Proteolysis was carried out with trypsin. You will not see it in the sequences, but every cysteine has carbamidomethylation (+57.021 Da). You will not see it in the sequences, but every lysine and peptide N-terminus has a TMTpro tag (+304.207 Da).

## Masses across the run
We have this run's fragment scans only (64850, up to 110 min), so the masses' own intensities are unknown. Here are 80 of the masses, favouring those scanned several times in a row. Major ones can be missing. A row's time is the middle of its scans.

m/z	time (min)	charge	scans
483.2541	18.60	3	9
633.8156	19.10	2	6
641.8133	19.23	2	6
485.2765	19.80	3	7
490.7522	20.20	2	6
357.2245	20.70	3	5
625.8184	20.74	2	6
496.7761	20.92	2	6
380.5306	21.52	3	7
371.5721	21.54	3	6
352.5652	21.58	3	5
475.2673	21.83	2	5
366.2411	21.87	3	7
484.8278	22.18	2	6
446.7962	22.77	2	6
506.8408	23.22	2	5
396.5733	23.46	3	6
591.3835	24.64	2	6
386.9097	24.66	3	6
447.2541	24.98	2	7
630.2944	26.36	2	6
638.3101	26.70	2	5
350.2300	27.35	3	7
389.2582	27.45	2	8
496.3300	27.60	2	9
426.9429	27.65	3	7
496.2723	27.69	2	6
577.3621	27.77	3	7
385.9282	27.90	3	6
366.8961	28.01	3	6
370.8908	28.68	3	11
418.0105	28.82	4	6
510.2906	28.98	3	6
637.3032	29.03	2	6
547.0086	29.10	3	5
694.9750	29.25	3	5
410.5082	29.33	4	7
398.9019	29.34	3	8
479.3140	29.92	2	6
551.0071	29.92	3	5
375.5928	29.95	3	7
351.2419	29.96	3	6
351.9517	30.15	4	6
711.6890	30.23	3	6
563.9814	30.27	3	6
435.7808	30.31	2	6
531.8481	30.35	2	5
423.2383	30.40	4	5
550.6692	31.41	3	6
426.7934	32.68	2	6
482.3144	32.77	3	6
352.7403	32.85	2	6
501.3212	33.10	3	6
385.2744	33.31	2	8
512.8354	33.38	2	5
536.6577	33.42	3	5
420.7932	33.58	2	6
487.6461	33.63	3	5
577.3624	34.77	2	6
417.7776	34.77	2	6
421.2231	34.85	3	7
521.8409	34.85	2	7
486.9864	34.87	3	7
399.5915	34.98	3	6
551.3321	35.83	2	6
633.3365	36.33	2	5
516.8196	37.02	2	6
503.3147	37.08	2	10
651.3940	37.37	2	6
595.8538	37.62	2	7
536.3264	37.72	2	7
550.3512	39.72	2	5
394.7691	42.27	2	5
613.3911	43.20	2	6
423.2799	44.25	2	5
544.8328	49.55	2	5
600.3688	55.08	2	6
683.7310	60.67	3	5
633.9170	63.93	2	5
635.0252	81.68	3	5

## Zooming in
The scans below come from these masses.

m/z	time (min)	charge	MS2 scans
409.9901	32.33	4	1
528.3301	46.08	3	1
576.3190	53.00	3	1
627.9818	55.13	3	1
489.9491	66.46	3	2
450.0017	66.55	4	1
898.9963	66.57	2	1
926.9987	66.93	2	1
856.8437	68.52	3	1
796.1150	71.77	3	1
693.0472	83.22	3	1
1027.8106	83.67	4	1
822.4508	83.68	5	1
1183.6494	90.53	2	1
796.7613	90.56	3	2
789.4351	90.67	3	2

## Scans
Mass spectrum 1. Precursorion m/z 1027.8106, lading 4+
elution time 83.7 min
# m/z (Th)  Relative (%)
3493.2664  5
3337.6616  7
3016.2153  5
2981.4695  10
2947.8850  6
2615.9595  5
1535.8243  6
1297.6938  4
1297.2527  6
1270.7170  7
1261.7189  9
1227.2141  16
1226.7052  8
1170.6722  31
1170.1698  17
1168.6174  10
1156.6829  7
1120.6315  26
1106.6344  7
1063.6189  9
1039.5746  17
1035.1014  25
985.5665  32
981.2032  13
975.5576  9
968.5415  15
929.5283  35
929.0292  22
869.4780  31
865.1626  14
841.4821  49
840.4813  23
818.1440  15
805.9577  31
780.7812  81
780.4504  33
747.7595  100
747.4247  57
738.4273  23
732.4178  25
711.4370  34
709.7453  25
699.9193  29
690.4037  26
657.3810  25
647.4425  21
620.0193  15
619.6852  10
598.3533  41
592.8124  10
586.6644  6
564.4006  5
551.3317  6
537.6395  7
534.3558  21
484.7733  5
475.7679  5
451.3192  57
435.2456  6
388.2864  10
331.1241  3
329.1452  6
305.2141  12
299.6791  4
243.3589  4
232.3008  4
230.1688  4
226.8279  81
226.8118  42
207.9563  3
Sequence: AENLHPKPDFVIVGNVISASNEEAQELM(+15.99)K, 99%
Ions assigned: 451.3192 y(1), 598.3533 y(2), 299.6791 y(2)++, 711.4370 y(3), 840.4813 y(4), 968.5415 y(5), 484.7733 y(5)++, 1039.5746 y(6), 1168.6174 y(7), 732.4178 b(4), 869.4780 b(5), 435.2456 b(5)++, 699.9193 b(7)++, 805.9577 b(9)++, 537.6395 b(9)+++, 586.6644 b(10)+++, 929.0292 b(11)++, 619.6852 b(11)+++, 985.5665 b(12)++, 657.3810 b(12)+++, 1035.1014 b(13)++, 690.4037 b(13)+++, 1063.6189 b(14)++, 1120.6315 b(15)++, 747.4247 b(15)+++, 1170.1698 b(16)++, 780.4504 b(16)+++, 1226.7052 b(17)++, 818.1440 b(17)+++, 534.3558 y(2)-CH4SO, 647.4425 y(3)-CH4SO, 475.7679 y(5)-H2O++, 1261.7189 b(18)-NH3++, 841.4821 a(5), 329.1452 internal EAQ, 331.1241 internal SNE, 305.2141 tag ion, 620.0193 b(11)+++ iso1, 747.7595 b(15)+++ iso1, 780.7812 b(16)+++ iso1, 929.5283 b(11)++ iso1, 1170.6722 b(16)++ iso1, 1227.2141 b(17)++ iso1

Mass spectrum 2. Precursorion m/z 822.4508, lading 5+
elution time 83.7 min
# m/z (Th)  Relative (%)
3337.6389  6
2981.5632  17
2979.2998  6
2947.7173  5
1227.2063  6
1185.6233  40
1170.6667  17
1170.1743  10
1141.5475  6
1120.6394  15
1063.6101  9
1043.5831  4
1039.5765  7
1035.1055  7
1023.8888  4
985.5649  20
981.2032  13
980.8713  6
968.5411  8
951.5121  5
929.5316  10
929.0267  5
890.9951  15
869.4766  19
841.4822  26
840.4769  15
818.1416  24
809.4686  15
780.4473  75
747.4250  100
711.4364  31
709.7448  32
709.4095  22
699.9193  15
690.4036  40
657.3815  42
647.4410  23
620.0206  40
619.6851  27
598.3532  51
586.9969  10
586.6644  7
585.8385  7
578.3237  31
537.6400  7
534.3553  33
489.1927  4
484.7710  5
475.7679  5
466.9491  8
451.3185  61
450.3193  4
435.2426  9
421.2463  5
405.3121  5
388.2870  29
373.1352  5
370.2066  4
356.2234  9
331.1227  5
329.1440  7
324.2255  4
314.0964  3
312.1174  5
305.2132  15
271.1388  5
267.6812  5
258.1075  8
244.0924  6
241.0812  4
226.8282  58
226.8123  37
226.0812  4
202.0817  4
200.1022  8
The same neutral mass as scan 1, at another charge and at about the same time. Shared peaks include that scan's b(17)+++, y(1), y(2), y(3), y(4), y(5), y(5)++ and y(6).
Sequence: AENLHPKPDFVIVGNVISASNEEAQELM(+15.99)K, 99%
Ions assigned: 451.3185 y(1), 598.3532 y(2), 711.4364 y(3), 356.2234 y(3)++, 840.4769 y(4), 968.5411 y(5), 484.7710 y(5)++, 1039.5765 y(6), 869.4766 b(5), 435.2426 b(5)++, 699.9193 b(7)++, 466.9491 b(7)+++, 537.6400 b(9)+++, 586.6644 b(10)+++, 929.0267 b(11)++, 619.6851 b(11)+++, 985.5649 b(12)++, 657.3815 b(12)+++, 1035.1055 b(13)++, 690.4036 b(13)+++, 1063.6101 b(14)++, 709.4095 b(14)+++, 1120.6394 b(15)++, 747.4250 b(15)+++, 1170.1743 b(16)++, 780.4473 b(16)+++, 818.1416 b(17)+++, 980.8713 b(22)+++, 1023.8888 b(23)+++, 534.3553 y(2)-CH4SO, 647.4410 y(3)-CH4SO, 324.2255 y(3)-CH4SO++, 951.5121 y(5)-NH3, 475.7679 y(5)-H2O++, 841.4822 a(5), 200.1022 internal AQ, 202.0817 internal SN, 226.0812 internal EN-H2O, 244.0924 internal EN, 258.1075 internal QE, 271.1388 internal VGN, 329.1440 internal EAQ, 331.1227 internal SNE, 370.2066 internal VGNV, 373.1352 internal NEE, 305.2132 tag ion, 586.9969 b(10)+++ iso1, 620.0206 b(11)+++ iso1, 709.7448 b(14)+++ iso1, 929.5316 b(11)++ iso1, 981.2032 b(22)+++ iso1, 1170.6667 b(16)++ iso1

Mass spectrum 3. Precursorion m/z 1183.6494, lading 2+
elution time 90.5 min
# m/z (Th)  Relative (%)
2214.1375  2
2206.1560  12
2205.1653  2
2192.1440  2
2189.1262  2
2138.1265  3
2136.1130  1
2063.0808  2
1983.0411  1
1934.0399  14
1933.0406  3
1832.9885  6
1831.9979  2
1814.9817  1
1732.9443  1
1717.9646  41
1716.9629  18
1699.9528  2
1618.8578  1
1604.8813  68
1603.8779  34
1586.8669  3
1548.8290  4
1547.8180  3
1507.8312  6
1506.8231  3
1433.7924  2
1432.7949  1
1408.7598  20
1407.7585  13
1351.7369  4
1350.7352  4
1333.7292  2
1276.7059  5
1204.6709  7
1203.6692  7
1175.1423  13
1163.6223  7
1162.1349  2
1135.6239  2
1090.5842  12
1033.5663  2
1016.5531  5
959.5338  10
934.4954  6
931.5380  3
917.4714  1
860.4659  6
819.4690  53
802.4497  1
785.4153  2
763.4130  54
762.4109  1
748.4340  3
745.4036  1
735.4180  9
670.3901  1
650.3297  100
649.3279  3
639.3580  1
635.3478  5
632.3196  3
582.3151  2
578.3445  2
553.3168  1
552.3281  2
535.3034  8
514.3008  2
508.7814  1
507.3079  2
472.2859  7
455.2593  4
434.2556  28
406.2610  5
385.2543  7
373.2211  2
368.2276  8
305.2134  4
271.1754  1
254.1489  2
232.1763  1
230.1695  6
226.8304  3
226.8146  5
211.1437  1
Sequence: ETDLPVGFIGVDALYSPIR, 99%
Ions assigned: 385.2543 y(3), 472.2859 y(4), 635.3478 y(5), 748.4340 y(6), 819.4690 y(7), 934.4954 y(8), 1033.5663 y(9), 1090.5842 y(10), 1203.6692 y(11), 1350.7352 y(12), 1407.7585 y(13), 1506.8231 y(14), 1603.8779 y(15), 802.4497 y(15)++, 1716.9629 y(16), 1831.9979 y(17), 1933.0406 y(18), 434.2556 b(1), 535.3034 b(2), 650.3297 b(3), 763.4130 b(4), 860.4659 b(5), 959.5338 b(6), 1016.5531 b(7), 1163.6223 b(8), 1276.7059 b(9), 1333.7292 b(10), 1432.7949 b(11), 1547.8180 b(12), 1618.8578 b(13), 271.1754 y(2)-NH3, 368.2276 y(3)-NH3, 455.2593 y(4)-NH3, 917.4714 y(8)-NH3, 632.3196 b(3)-H2O, 745.4036 b(4)-H2O, 406.2610 a(1), 507.3079 a(2), 735.4180 a(4), 931.5380 a(6), 1135.6239 a(8), 1175.1423 precursor-NH3++, 211.1437 internal LP, 254.1489 internal PVG, 514.3008 internal PVGFI, 305.2134 tag ion, 1204.6709 y(11) iso1, 1351.7369 y(12) iso1, 1408.7598 y(13) iso1, 1433.7924 b(11) iso1, 1507.8312 y(14) iso1, 1548.8290 b(12) iso1

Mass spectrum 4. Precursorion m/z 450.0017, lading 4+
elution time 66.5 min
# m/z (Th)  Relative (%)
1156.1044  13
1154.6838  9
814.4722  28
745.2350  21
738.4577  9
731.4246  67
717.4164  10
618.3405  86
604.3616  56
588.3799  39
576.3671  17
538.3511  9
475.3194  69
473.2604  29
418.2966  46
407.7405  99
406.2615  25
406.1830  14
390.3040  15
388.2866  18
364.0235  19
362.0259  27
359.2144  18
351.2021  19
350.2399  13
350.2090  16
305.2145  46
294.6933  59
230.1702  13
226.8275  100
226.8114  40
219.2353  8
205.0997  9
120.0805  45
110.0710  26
Sequence: LGEFTMPEHK, 99%
Ions assigned: 588.3799 y(2), 294.6933 y(2)++, 717.4164 y(3), 359.2144 y(3)++, 814.4722 y(4), 407.7405 y(4)++, 473.2604 y(5)++, 418.2966 b(1), 475.3194 b(2), 604.3616 b(3), 350.2090 y(3)-H2O++, 390.3040 a(1), 576.3671 a(3), 110.0710 Imm-H, 120.0805 Imm-F, 305.2145 tag ion

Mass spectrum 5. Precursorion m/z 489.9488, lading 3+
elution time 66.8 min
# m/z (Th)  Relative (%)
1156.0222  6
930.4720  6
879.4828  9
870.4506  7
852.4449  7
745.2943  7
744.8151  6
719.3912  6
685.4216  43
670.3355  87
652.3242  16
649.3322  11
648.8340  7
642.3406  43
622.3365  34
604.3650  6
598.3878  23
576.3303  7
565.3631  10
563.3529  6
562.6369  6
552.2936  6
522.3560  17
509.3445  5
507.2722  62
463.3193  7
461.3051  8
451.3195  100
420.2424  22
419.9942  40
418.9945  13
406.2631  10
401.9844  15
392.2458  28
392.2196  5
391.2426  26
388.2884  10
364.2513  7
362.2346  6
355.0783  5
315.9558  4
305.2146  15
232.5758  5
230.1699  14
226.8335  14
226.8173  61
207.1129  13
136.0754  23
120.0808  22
Sequence: DSYISFK, 99%
Ions assigned: 451.3195 y(1), 598.3878 y(2), 685.4216 y(3), 420.2424 b(1), 507.2722 b(2), 670.3355 b(3), 870.4506 b(5), 391.2426 y(4)-NH3++, 652.3242 b(3)-H2O, 852.4449 b(5)-H2O, 392.2458 a(1), 642.3406 a(3), 120.0808 Imm-F, 136.0754 Imm-Y, 305.2146 tag ion

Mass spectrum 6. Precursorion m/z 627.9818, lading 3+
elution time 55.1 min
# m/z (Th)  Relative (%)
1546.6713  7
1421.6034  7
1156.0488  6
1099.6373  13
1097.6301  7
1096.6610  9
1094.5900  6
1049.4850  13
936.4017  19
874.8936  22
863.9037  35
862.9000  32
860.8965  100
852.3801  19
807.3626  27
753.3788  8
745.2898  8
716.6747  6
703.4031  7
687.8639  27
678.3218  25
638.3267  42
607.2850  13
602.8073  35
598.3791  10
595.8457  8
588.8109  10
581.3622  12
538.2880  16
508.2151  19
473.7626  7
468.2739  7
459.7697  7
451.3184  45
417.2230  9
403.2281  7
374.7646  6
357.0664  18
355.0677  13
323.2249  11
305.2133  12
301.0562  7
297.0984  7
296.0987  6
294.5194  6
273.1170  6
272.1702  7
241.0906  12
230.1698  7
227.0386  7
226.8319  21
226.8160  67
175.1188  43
Sequence: RENELEEAVMSDR, 99%
Ions assigned: 175.1188 y(1), 508.2151 y(4), 607.2850 y(5), 678.3218 y(6), 807.3626 y(7), 936.4017 y(8), 1049.4850 y(9), 1421.6034 y(12), 417.2230 b(4)++, 473.7626 b(5)++, 538.2880 b(6)++, 602.8073 b(7)++, 638.3267 b(8)++, 687.8639 b(9)++, 753.3788 b(10)++, 273.1170 y(2)-NH3, 305.2133 tag ion

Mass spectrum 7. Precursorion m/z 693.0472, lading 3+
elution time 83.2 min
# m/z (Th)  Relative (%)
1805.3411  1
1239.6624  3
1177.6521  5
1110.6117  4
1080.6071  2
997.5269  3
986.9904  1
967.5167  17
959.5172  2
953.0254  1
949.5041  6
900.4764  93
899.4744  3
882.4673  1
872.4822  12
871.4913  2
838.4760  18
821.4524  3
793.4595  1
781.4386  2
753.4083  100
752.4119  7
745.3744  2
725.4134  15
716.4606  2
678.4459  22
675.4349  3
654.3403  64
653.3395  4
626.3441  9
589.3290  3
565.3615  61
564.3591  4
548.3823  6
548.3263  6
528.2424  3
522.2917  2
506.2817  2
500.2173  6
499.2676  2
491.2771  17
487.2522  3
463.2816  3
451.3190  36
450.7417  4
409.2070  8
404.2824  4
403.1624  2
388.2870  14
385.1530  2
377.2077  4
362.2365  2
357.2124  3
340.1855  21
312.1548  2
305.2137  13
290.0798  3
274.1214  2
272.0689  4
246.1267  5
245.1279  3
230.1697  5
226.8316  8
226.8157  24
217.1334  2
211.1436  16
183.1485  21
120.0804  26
Sequence: GEYVFPIECLNK, 99%
Ions assigned: 451.3190 y(1), 565.3615 y(2), 678.4459 y(3), 838.4760 y(4), 967.5167 y(5), 1080.6071 y(6), 1177.6521 y(7), 589.3290 y(7)++, 362.2365 b(1), 491.2771 b(2), 654.3403 b(3), 753.4083 b(4), 900.4764 b(5), 997.5269 b(6), 1110.6117 b(7), 1239.6624 b(8), 821.4524 y(4)-NH3, 949.5041 y(5)-H2O, 882.4673 b(5)-H2O, 463.2816 a(2), 626.3441 a(3), 725.4134 a(4), 872.4822 a(5), 183.1485 internal PI-CO, 211.1436 internal PI, 217.1334 internal FP-CO, 245.1279 internal FP, 246.1267 internal CL-CO, 272.0689 internal EC-H2O, 274.1214 internal CL, 290.0798 internal EC, 340.1855 internal PIE, 385.1530 internal IEC-H2O, 403.1624 internal IEC, 487.2522 internal FPIE, 500.2173 internal PIEC, 120.0804 Imm-F, 305.2137 tag ion

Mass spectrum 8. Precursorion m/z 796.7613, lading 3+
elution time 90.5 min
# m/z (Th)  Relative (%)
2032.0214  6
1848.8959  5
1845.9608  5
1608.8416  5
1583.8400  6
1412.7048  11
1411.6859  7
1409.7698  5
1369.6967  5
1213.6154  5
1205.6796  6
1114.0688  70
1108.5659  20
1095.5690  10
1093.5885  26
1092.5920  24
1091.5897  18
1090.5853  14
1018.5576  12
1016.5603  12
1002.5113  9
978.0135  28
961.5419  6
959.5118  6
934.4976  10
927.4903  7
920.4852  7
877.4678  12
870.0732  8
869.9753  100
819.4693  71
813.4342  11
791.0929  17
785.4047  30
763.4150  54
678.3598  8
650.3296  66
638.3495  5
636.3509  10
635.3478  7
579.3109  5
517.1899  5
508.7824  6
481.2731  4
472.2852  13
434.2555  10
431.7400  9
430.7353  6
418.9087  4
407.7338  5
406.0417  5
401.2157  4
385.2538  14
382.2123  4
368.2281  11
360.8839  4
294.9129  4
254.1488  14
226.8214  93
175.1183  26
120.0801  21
Sequence: no reliable match

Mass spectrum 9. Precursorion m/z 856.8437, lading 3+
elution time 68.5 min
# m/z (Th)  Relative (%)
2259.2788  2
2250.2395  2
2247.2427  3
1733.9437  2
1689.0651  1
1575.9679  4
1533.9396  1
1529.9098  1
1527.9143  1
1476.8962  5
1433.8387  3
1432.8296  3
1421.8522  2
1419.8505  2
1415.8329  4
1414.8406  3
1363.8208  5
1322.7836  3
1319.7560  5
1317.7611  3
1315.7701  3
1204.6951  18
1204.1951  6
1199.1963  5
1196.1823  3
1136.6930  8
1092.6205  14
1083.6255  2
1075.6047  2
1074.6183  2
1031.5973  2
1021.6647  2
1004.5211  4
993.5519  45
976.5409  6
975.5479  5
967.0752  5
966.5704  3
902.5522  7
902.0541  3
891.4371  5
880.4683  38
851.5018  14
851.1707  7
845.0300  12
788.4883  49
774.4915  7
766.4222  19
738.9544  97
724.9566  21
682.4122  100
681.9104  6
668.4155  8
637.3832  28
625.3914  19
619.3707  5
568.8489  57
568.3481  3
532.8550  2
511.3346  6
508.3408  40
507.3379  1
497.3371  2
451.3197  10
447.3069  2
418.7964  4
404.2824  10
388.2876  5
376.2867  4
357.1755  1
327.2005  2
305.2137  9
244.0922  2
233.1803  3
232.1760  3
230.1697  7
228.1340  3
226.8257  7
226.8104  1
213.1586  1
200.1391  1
Sequence: VKGQDINLVLNEEGK, 99%
Ions assigned: 451.3197 y(1), 508.3408 y(2), 637.3832 y(3), 766.4222 y(4), 880.4683 y(5), 993.5519 y(6), 1092.6205 y(7), 1319.7560 y(9), 1432.8296 y(10), 404.2824 b(1), 418.7964 b(2)++, 447.3069 b(3)++, 1021.6647 b(4), 511.3346 b(4)++, 1136.6930 b(5), 568.8489 b(5)++, 625.3914 b(6)++, 1363.8208 b(7), 682.4122 b(7)++, 1476.8962 b(8), 738.9544 b(8)++, 1575.9679 b(9), 788.4883 b(9)++, 1689.0651 b(10), 845.0300 b(10)++, 902.0541 b(11)++, 966.5704 b(12)++, 619.3707 y(3)-H2O, 975.5479 y(6)-H2O, 1074.6183 y(7)-H2O, 376.2867 a(1), 851.1707 precursor-NH3+++, 200.1391 internal IN-CO, 213.1586 internal LV, 228.1340 internal IN, 244.0922 internal QD, 327.2005 internal NLV, 357.1755 internal QDI, 305.2137 tag ion, 851.5018 precursor-NH3+++ iso1, 902.5522 b(11)++ iso1, 967.0752 b(12)++ iso1, 1433.8387 y(10) iso1

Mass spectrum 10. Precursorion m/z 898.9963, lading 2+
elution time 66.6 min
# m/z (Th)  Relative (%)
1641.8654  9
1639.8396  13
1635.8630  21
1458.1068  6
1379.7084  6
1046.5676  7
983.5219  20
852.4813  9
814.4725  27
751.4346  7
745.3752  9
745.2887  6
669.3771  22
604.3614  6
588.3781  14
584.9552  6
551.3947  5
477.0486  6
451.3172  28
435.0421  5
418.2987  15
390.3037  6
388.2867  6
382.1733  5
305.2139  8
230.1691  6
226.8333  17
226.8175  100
Same neutral mass as scan 4, at another charge and at about the same time. Recurring here: that scan's b(1), b(3), y(2) and y(4).
Sequence: LGEFTMPEHK, 99%
Ions assigned: 451.3172 y(1), 588.3781 y(2), 814.4725 y(4), 1046.5676 y(6), 1379.7084 y(9), 418.2987 b(1), 604.3614 b(3), 751.4346 b(4), 852.4813 b(5), 983.5219 b(6), 390.3037 a(1), 305.2139 tag ion

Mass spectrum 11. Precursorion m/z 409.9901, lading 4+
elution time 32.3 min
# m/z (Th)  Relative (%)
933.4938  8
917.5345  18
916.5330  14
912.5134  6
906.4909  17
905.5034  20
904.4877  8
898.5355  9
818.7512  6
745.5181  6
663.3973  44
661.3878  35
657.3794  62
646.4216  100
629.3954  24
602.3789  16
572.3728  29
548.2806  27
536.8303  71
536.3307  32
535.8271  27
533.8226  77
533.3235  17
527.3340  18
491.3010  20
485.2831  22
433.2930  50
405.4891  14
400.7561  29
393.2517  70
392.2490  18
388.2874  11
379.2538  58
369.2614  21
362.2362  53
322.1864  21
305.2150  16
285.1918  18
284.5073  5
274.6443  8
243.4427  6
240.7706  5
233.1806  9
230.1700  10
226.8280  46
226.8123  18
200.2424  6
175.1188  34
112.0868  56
Sequence: KQHSPEFR, 95%
Ions assigned: 175.1188 y(1), 322.1864 y(2), 548.2806 y(4), 274.6443 y(4)++, 369.2614 b(1)++, 433.2930 b(2)++, 536.3307 b(4)-H2O++, 405.4891 precursor-H2O++++, 112.0868 Imm-R-NH3, 305.2150 tag ion

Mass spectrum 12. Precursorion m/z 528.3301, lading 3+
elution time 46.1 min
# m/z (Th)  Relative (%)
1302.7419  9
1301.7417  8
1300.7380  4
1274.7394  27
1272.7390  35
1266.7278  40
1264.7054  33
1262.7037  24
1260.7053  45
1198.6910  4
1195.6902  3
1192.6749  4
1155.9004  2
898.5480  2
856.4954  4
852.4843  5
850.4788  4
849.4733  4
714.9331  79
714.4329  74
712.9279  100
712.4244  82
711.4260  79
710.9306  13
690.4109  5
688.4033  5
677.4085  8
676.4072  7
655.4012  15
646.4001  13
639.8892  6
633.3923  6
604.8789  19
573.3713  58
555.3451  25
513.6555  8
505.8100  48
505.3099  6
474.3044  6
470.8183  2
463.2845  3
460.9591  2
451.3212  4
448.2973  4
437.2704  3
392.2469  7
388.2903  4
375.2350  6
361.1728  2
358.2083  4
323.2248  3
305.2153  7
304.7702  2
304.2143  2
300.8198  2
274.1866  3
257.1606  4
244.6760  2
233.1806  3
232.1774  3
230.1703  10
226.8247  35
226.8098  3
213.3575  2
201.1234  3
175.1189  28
Sequence: SAKDVVTVR, 99%
Ions assigned: 175.1189 y(1), 274.1866 y(2), 375.2350 y(3), 474.3044 y(4), 573.3713 y(5), 688.4033 y(6), 392.2469 b(1), 463.2845 b(2), 448.2973 b(3)++, 505.8100 b(4)++, 555.3451 b(5)++, 604.8789 b(6)++, 655.4012 b(7)++, 257.1606 y(2)-NH3, 358.2083 y(3)-NH3, 646.4001 b(7)-H2O++, 305.2153 tag ion

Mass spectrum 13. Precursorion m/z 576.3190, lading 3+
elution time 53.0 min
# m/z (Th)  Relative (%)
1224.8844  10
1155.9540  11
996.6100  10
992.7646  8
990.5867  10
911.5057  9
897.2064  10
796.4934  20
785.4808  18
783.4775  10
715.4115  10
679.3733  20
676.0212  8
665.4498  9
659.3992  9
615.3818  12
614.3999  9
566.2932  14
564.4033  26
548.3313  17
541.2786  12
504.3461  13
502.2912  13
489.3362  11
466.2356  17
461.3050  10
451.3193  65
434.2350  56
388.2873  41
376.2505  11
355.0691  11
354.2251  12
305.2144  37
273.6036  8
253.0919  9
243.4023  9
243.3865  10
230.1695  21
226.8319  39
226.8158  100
Sequence: M(+15.99)NLHDMTIK, 99%
Ions assigned: 451.3193 y(1), 564.4033 y(2), 665.4498 y(3), 796.4934 y(4), 911.5057 y(5), 566.2932 b(2), 679.3733 b(3), 466.2356 b(5)++, 502.2912 b(2)-CH4SO, 615.3818 b(3)-CH4SO, 305.2144 tag ion

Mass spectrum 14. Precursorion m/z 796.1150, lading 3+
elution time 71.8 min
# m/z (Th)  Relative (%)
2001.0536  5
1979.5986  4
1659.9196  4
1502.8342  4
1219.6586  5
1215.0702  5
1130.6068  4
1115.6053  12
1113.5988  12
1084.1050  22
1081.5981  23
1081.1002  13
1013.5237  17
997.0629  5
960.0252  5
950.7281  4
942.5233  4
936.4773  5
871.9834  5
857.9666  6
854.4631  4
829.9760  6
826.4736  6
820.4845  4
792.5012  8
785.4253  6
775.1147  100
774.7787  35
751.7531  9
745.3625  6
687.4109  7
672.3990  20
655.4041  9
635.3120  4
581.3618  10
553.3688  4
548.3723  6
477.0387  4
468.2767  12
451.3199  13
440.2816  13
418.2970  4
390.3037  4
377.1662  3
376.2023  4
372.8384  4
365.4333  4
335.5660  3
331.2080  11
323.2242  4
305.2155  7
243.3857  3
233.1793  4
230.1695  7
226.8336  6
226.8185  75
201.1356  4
Sequence: YLM(+15.99)GVGKPEDLVEGVR, 99%
Ions assigned: 331.2080 y(3), 672.3990 y(6), 1013.5237 y(9), 1502.8342 y(11), 829.9760 y(13)++, 960.0252 y(15)++, 468.2767 b(1), 581.3618 b(2), 785.4253 b(4), 687.4109 b(7)++, 857.9666 b(10)++, 820.4845 b(5)-CH4SO, 440.2816 a(1), 553.3688 a(2), 774.7787 precursor-CH4SO+++, 305.2155 tag ion

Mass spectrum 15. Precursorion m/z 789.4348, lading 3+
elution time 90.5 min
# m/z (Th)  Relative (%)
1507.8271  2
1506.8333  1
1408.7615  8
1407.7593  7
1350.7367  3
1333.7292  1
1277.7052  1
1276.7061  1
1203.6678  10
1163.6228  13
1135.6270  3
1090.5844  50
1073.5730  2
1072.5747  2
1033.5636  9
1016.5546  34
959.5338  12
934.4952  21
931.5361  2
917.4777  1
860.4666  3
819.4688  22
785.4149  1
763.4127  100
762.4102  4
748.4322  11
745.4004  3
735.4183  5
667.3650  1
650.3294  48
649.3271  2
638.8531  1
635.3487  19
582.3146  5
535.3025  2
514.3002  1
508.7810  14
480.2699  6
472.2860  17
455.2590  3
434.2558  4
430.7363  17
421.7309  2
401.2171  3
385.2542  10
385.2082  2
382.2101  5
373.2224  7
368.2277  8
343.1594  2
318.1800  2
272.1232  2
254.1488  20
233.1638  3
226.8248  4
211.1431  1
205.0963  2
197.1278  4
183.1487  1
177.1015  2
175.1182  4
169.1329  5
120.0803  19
Same neutral mass as scan 3, in a different charge state and at about the same time. The peaks in common include that scan's y(7), y(8), y(9), y(10), y(11), y(12), y(13) and y(14).
Sequence: ETDLPVGFIGVDALYSPIR, 99%
Ions assigned: 175.1182 y(1), 385.2542 y(3), 472.2860 y(4), 635.3487 y(5), 318.1800 y(5)++, 748.4322 y(6), 819.4688 y(7), 934.4952 y(8), 1033.5636 y(9), 1090.5844 y(10), 1203.6678 y(11), 1350.7367 y(12), 1407.7593 y(13), 1506.8333 y(14), 434.2558 b(1), 535.3025 b(2), 650.3294 b(3), 763.4127 b(4), 860.4666 b(5), 959.5338 b(6), 1016.5546 b(7), 1163.6228 b(8), 1276.7061 b(9), 1333.7292 b(10), 368.2277 y(3)-NH3, 455.2590 y(4)-NH3, 917.4777 y(8)-NH3, 1072.5747 y(10)-H2O, 667.3650 y(12)-NH3++, 745.4004 b(4)-H2O, 735.4183 a(4), 931.5361 a(6), 1135.6270 a(8), 169.1329 internal PV-CO, 177.1015 internal GF-CO, 183.1487 internal LP-CO, 197.1278 internal PV, 205.0963 internal GF, 211.1431 internal LP, 254.1488 internal PVG, 272.1232 internal GVD, 343.1594 internal GVDA, 385.2082 internal IGVD, 401.2171 internal PVGF, 514.3002 internal PVGFI, 120.0803 Imm-F, 1073.5730 y(10)-H2O iso1, 1277.7052 b(9) iso1, 1408.7615 y(13) iso1, 1507.8271 y(14) iso1

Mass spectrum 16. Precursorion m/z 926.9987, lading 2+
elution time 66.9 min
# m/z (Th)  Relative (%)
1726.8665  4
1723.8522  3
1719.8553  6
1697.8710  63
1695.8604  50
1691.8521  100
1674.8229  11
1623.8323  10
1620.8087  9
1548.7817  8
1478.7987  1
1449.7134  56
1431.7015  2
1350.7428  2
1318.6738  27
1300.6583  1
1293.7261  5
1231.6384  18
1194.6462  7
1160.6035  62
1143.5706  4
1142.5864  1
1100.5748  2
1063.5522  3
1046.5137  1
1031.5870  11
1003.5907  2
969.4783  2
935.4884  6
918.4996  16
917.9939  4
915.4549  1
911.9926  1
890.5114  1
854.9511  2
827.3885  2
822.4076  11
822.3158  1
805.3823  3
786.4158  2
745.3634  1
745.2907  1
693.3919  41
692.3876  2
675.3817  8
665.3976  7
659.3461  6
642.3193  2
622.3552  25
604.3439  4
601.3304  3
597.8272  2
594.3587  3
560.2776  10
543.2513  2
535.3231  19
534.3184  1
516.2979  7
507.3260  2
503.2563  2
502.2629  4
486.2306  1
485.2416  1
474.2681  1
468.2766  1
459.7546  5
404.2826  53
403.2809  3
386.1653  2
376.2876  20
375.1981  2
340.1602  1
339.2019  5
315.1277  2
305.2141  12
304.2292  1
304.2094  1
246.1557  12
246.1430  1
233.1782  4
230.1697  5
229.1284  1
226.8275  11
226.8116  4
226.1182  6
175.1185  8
Sequence: VMSAPQLYVGQEAR, 99%
Ions assigned: 175.1185 y(1), 246.1557 y(2), 375.1981 y(3), 503.2563 y(4), 560.2776 y(5), 659.3461 y(6), 822.4076 y(7), 935.4884 y(8), 1063.5522 y(9), 1160.6035 y(10), 1231.6384 y(11), 1318.6738 y(12), 1449.7134 y(13), 404.2826 b(1), 535.3231 b(2), 622.3552 b(3), 693.3919 b(4), 918.4996 b(6), 1031.5870 b(7), 1194.6462 b(8), 1293.7261 b(9), 1350.7428 b(10), 1478.7987 b(11), 229.1284 y(2)-NH3, 485.2416 y(4)-H2O, 486.2306 y(4)-NH3, 543.2513 y(5)-NH3, 642.3193 y(6)-NH3, 805.3823 y(7)-NH3, 1142.5864 y(10)-H2O, 1143.5706 y(10)-NH3, 1300.6583 y(12)-H2O, 1431.7015 y(13)-H2O, 604.3439 b(3)-H2O, 675.3817 b(4)-H2O, 376.2876 a(1), 507.3260 a(2), 594.3587 a(3), 665.3976 a(4), 890.5114 a(6), 1003.5907 a(7), 917.9939 precursor-H2O++, 226.1182 internal PQ, 315.1277 internal GQE, 339.2019 internal PQL, 386.1653 internal GQEA, 502.2629 internal PQLY, 601.3304 internal PQLYV, 305.2141 tag ion

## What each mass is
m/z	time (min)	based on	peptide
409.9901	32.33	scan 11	KQHSPEFR
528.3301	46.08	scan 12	SAKDVVTVR
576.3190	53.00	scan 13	M(+15.99)NLHDMTIK
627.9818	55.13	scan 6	RENELEEAVMSDR
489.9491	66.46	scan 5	DSYISFK
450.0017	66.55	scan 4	LGEFTMPEHK
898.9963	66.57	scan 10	LGEFTMPEHK
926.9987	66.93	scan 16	VMSAPQLYVGQEAR
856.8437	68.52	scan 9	VKGQDINLVLNEEGK
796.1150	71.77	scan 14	YLM(+15.99)GVGKPEDLVEGVR
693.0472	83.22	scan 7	GEYVFPIECLNK
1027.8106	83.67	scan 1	AENLHPKPDFVIVGNVISASNEEAQELM(+15.99)K
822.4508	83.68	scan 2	AENLHPKPDFVIVGNVISASNEEAQELM(+15.99)K
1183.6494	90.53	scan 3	ETDLPVGFIGVDALYSPIR
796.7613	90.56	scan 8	no label
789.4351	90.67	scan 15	ETDLPVGFIGVDALYSPIR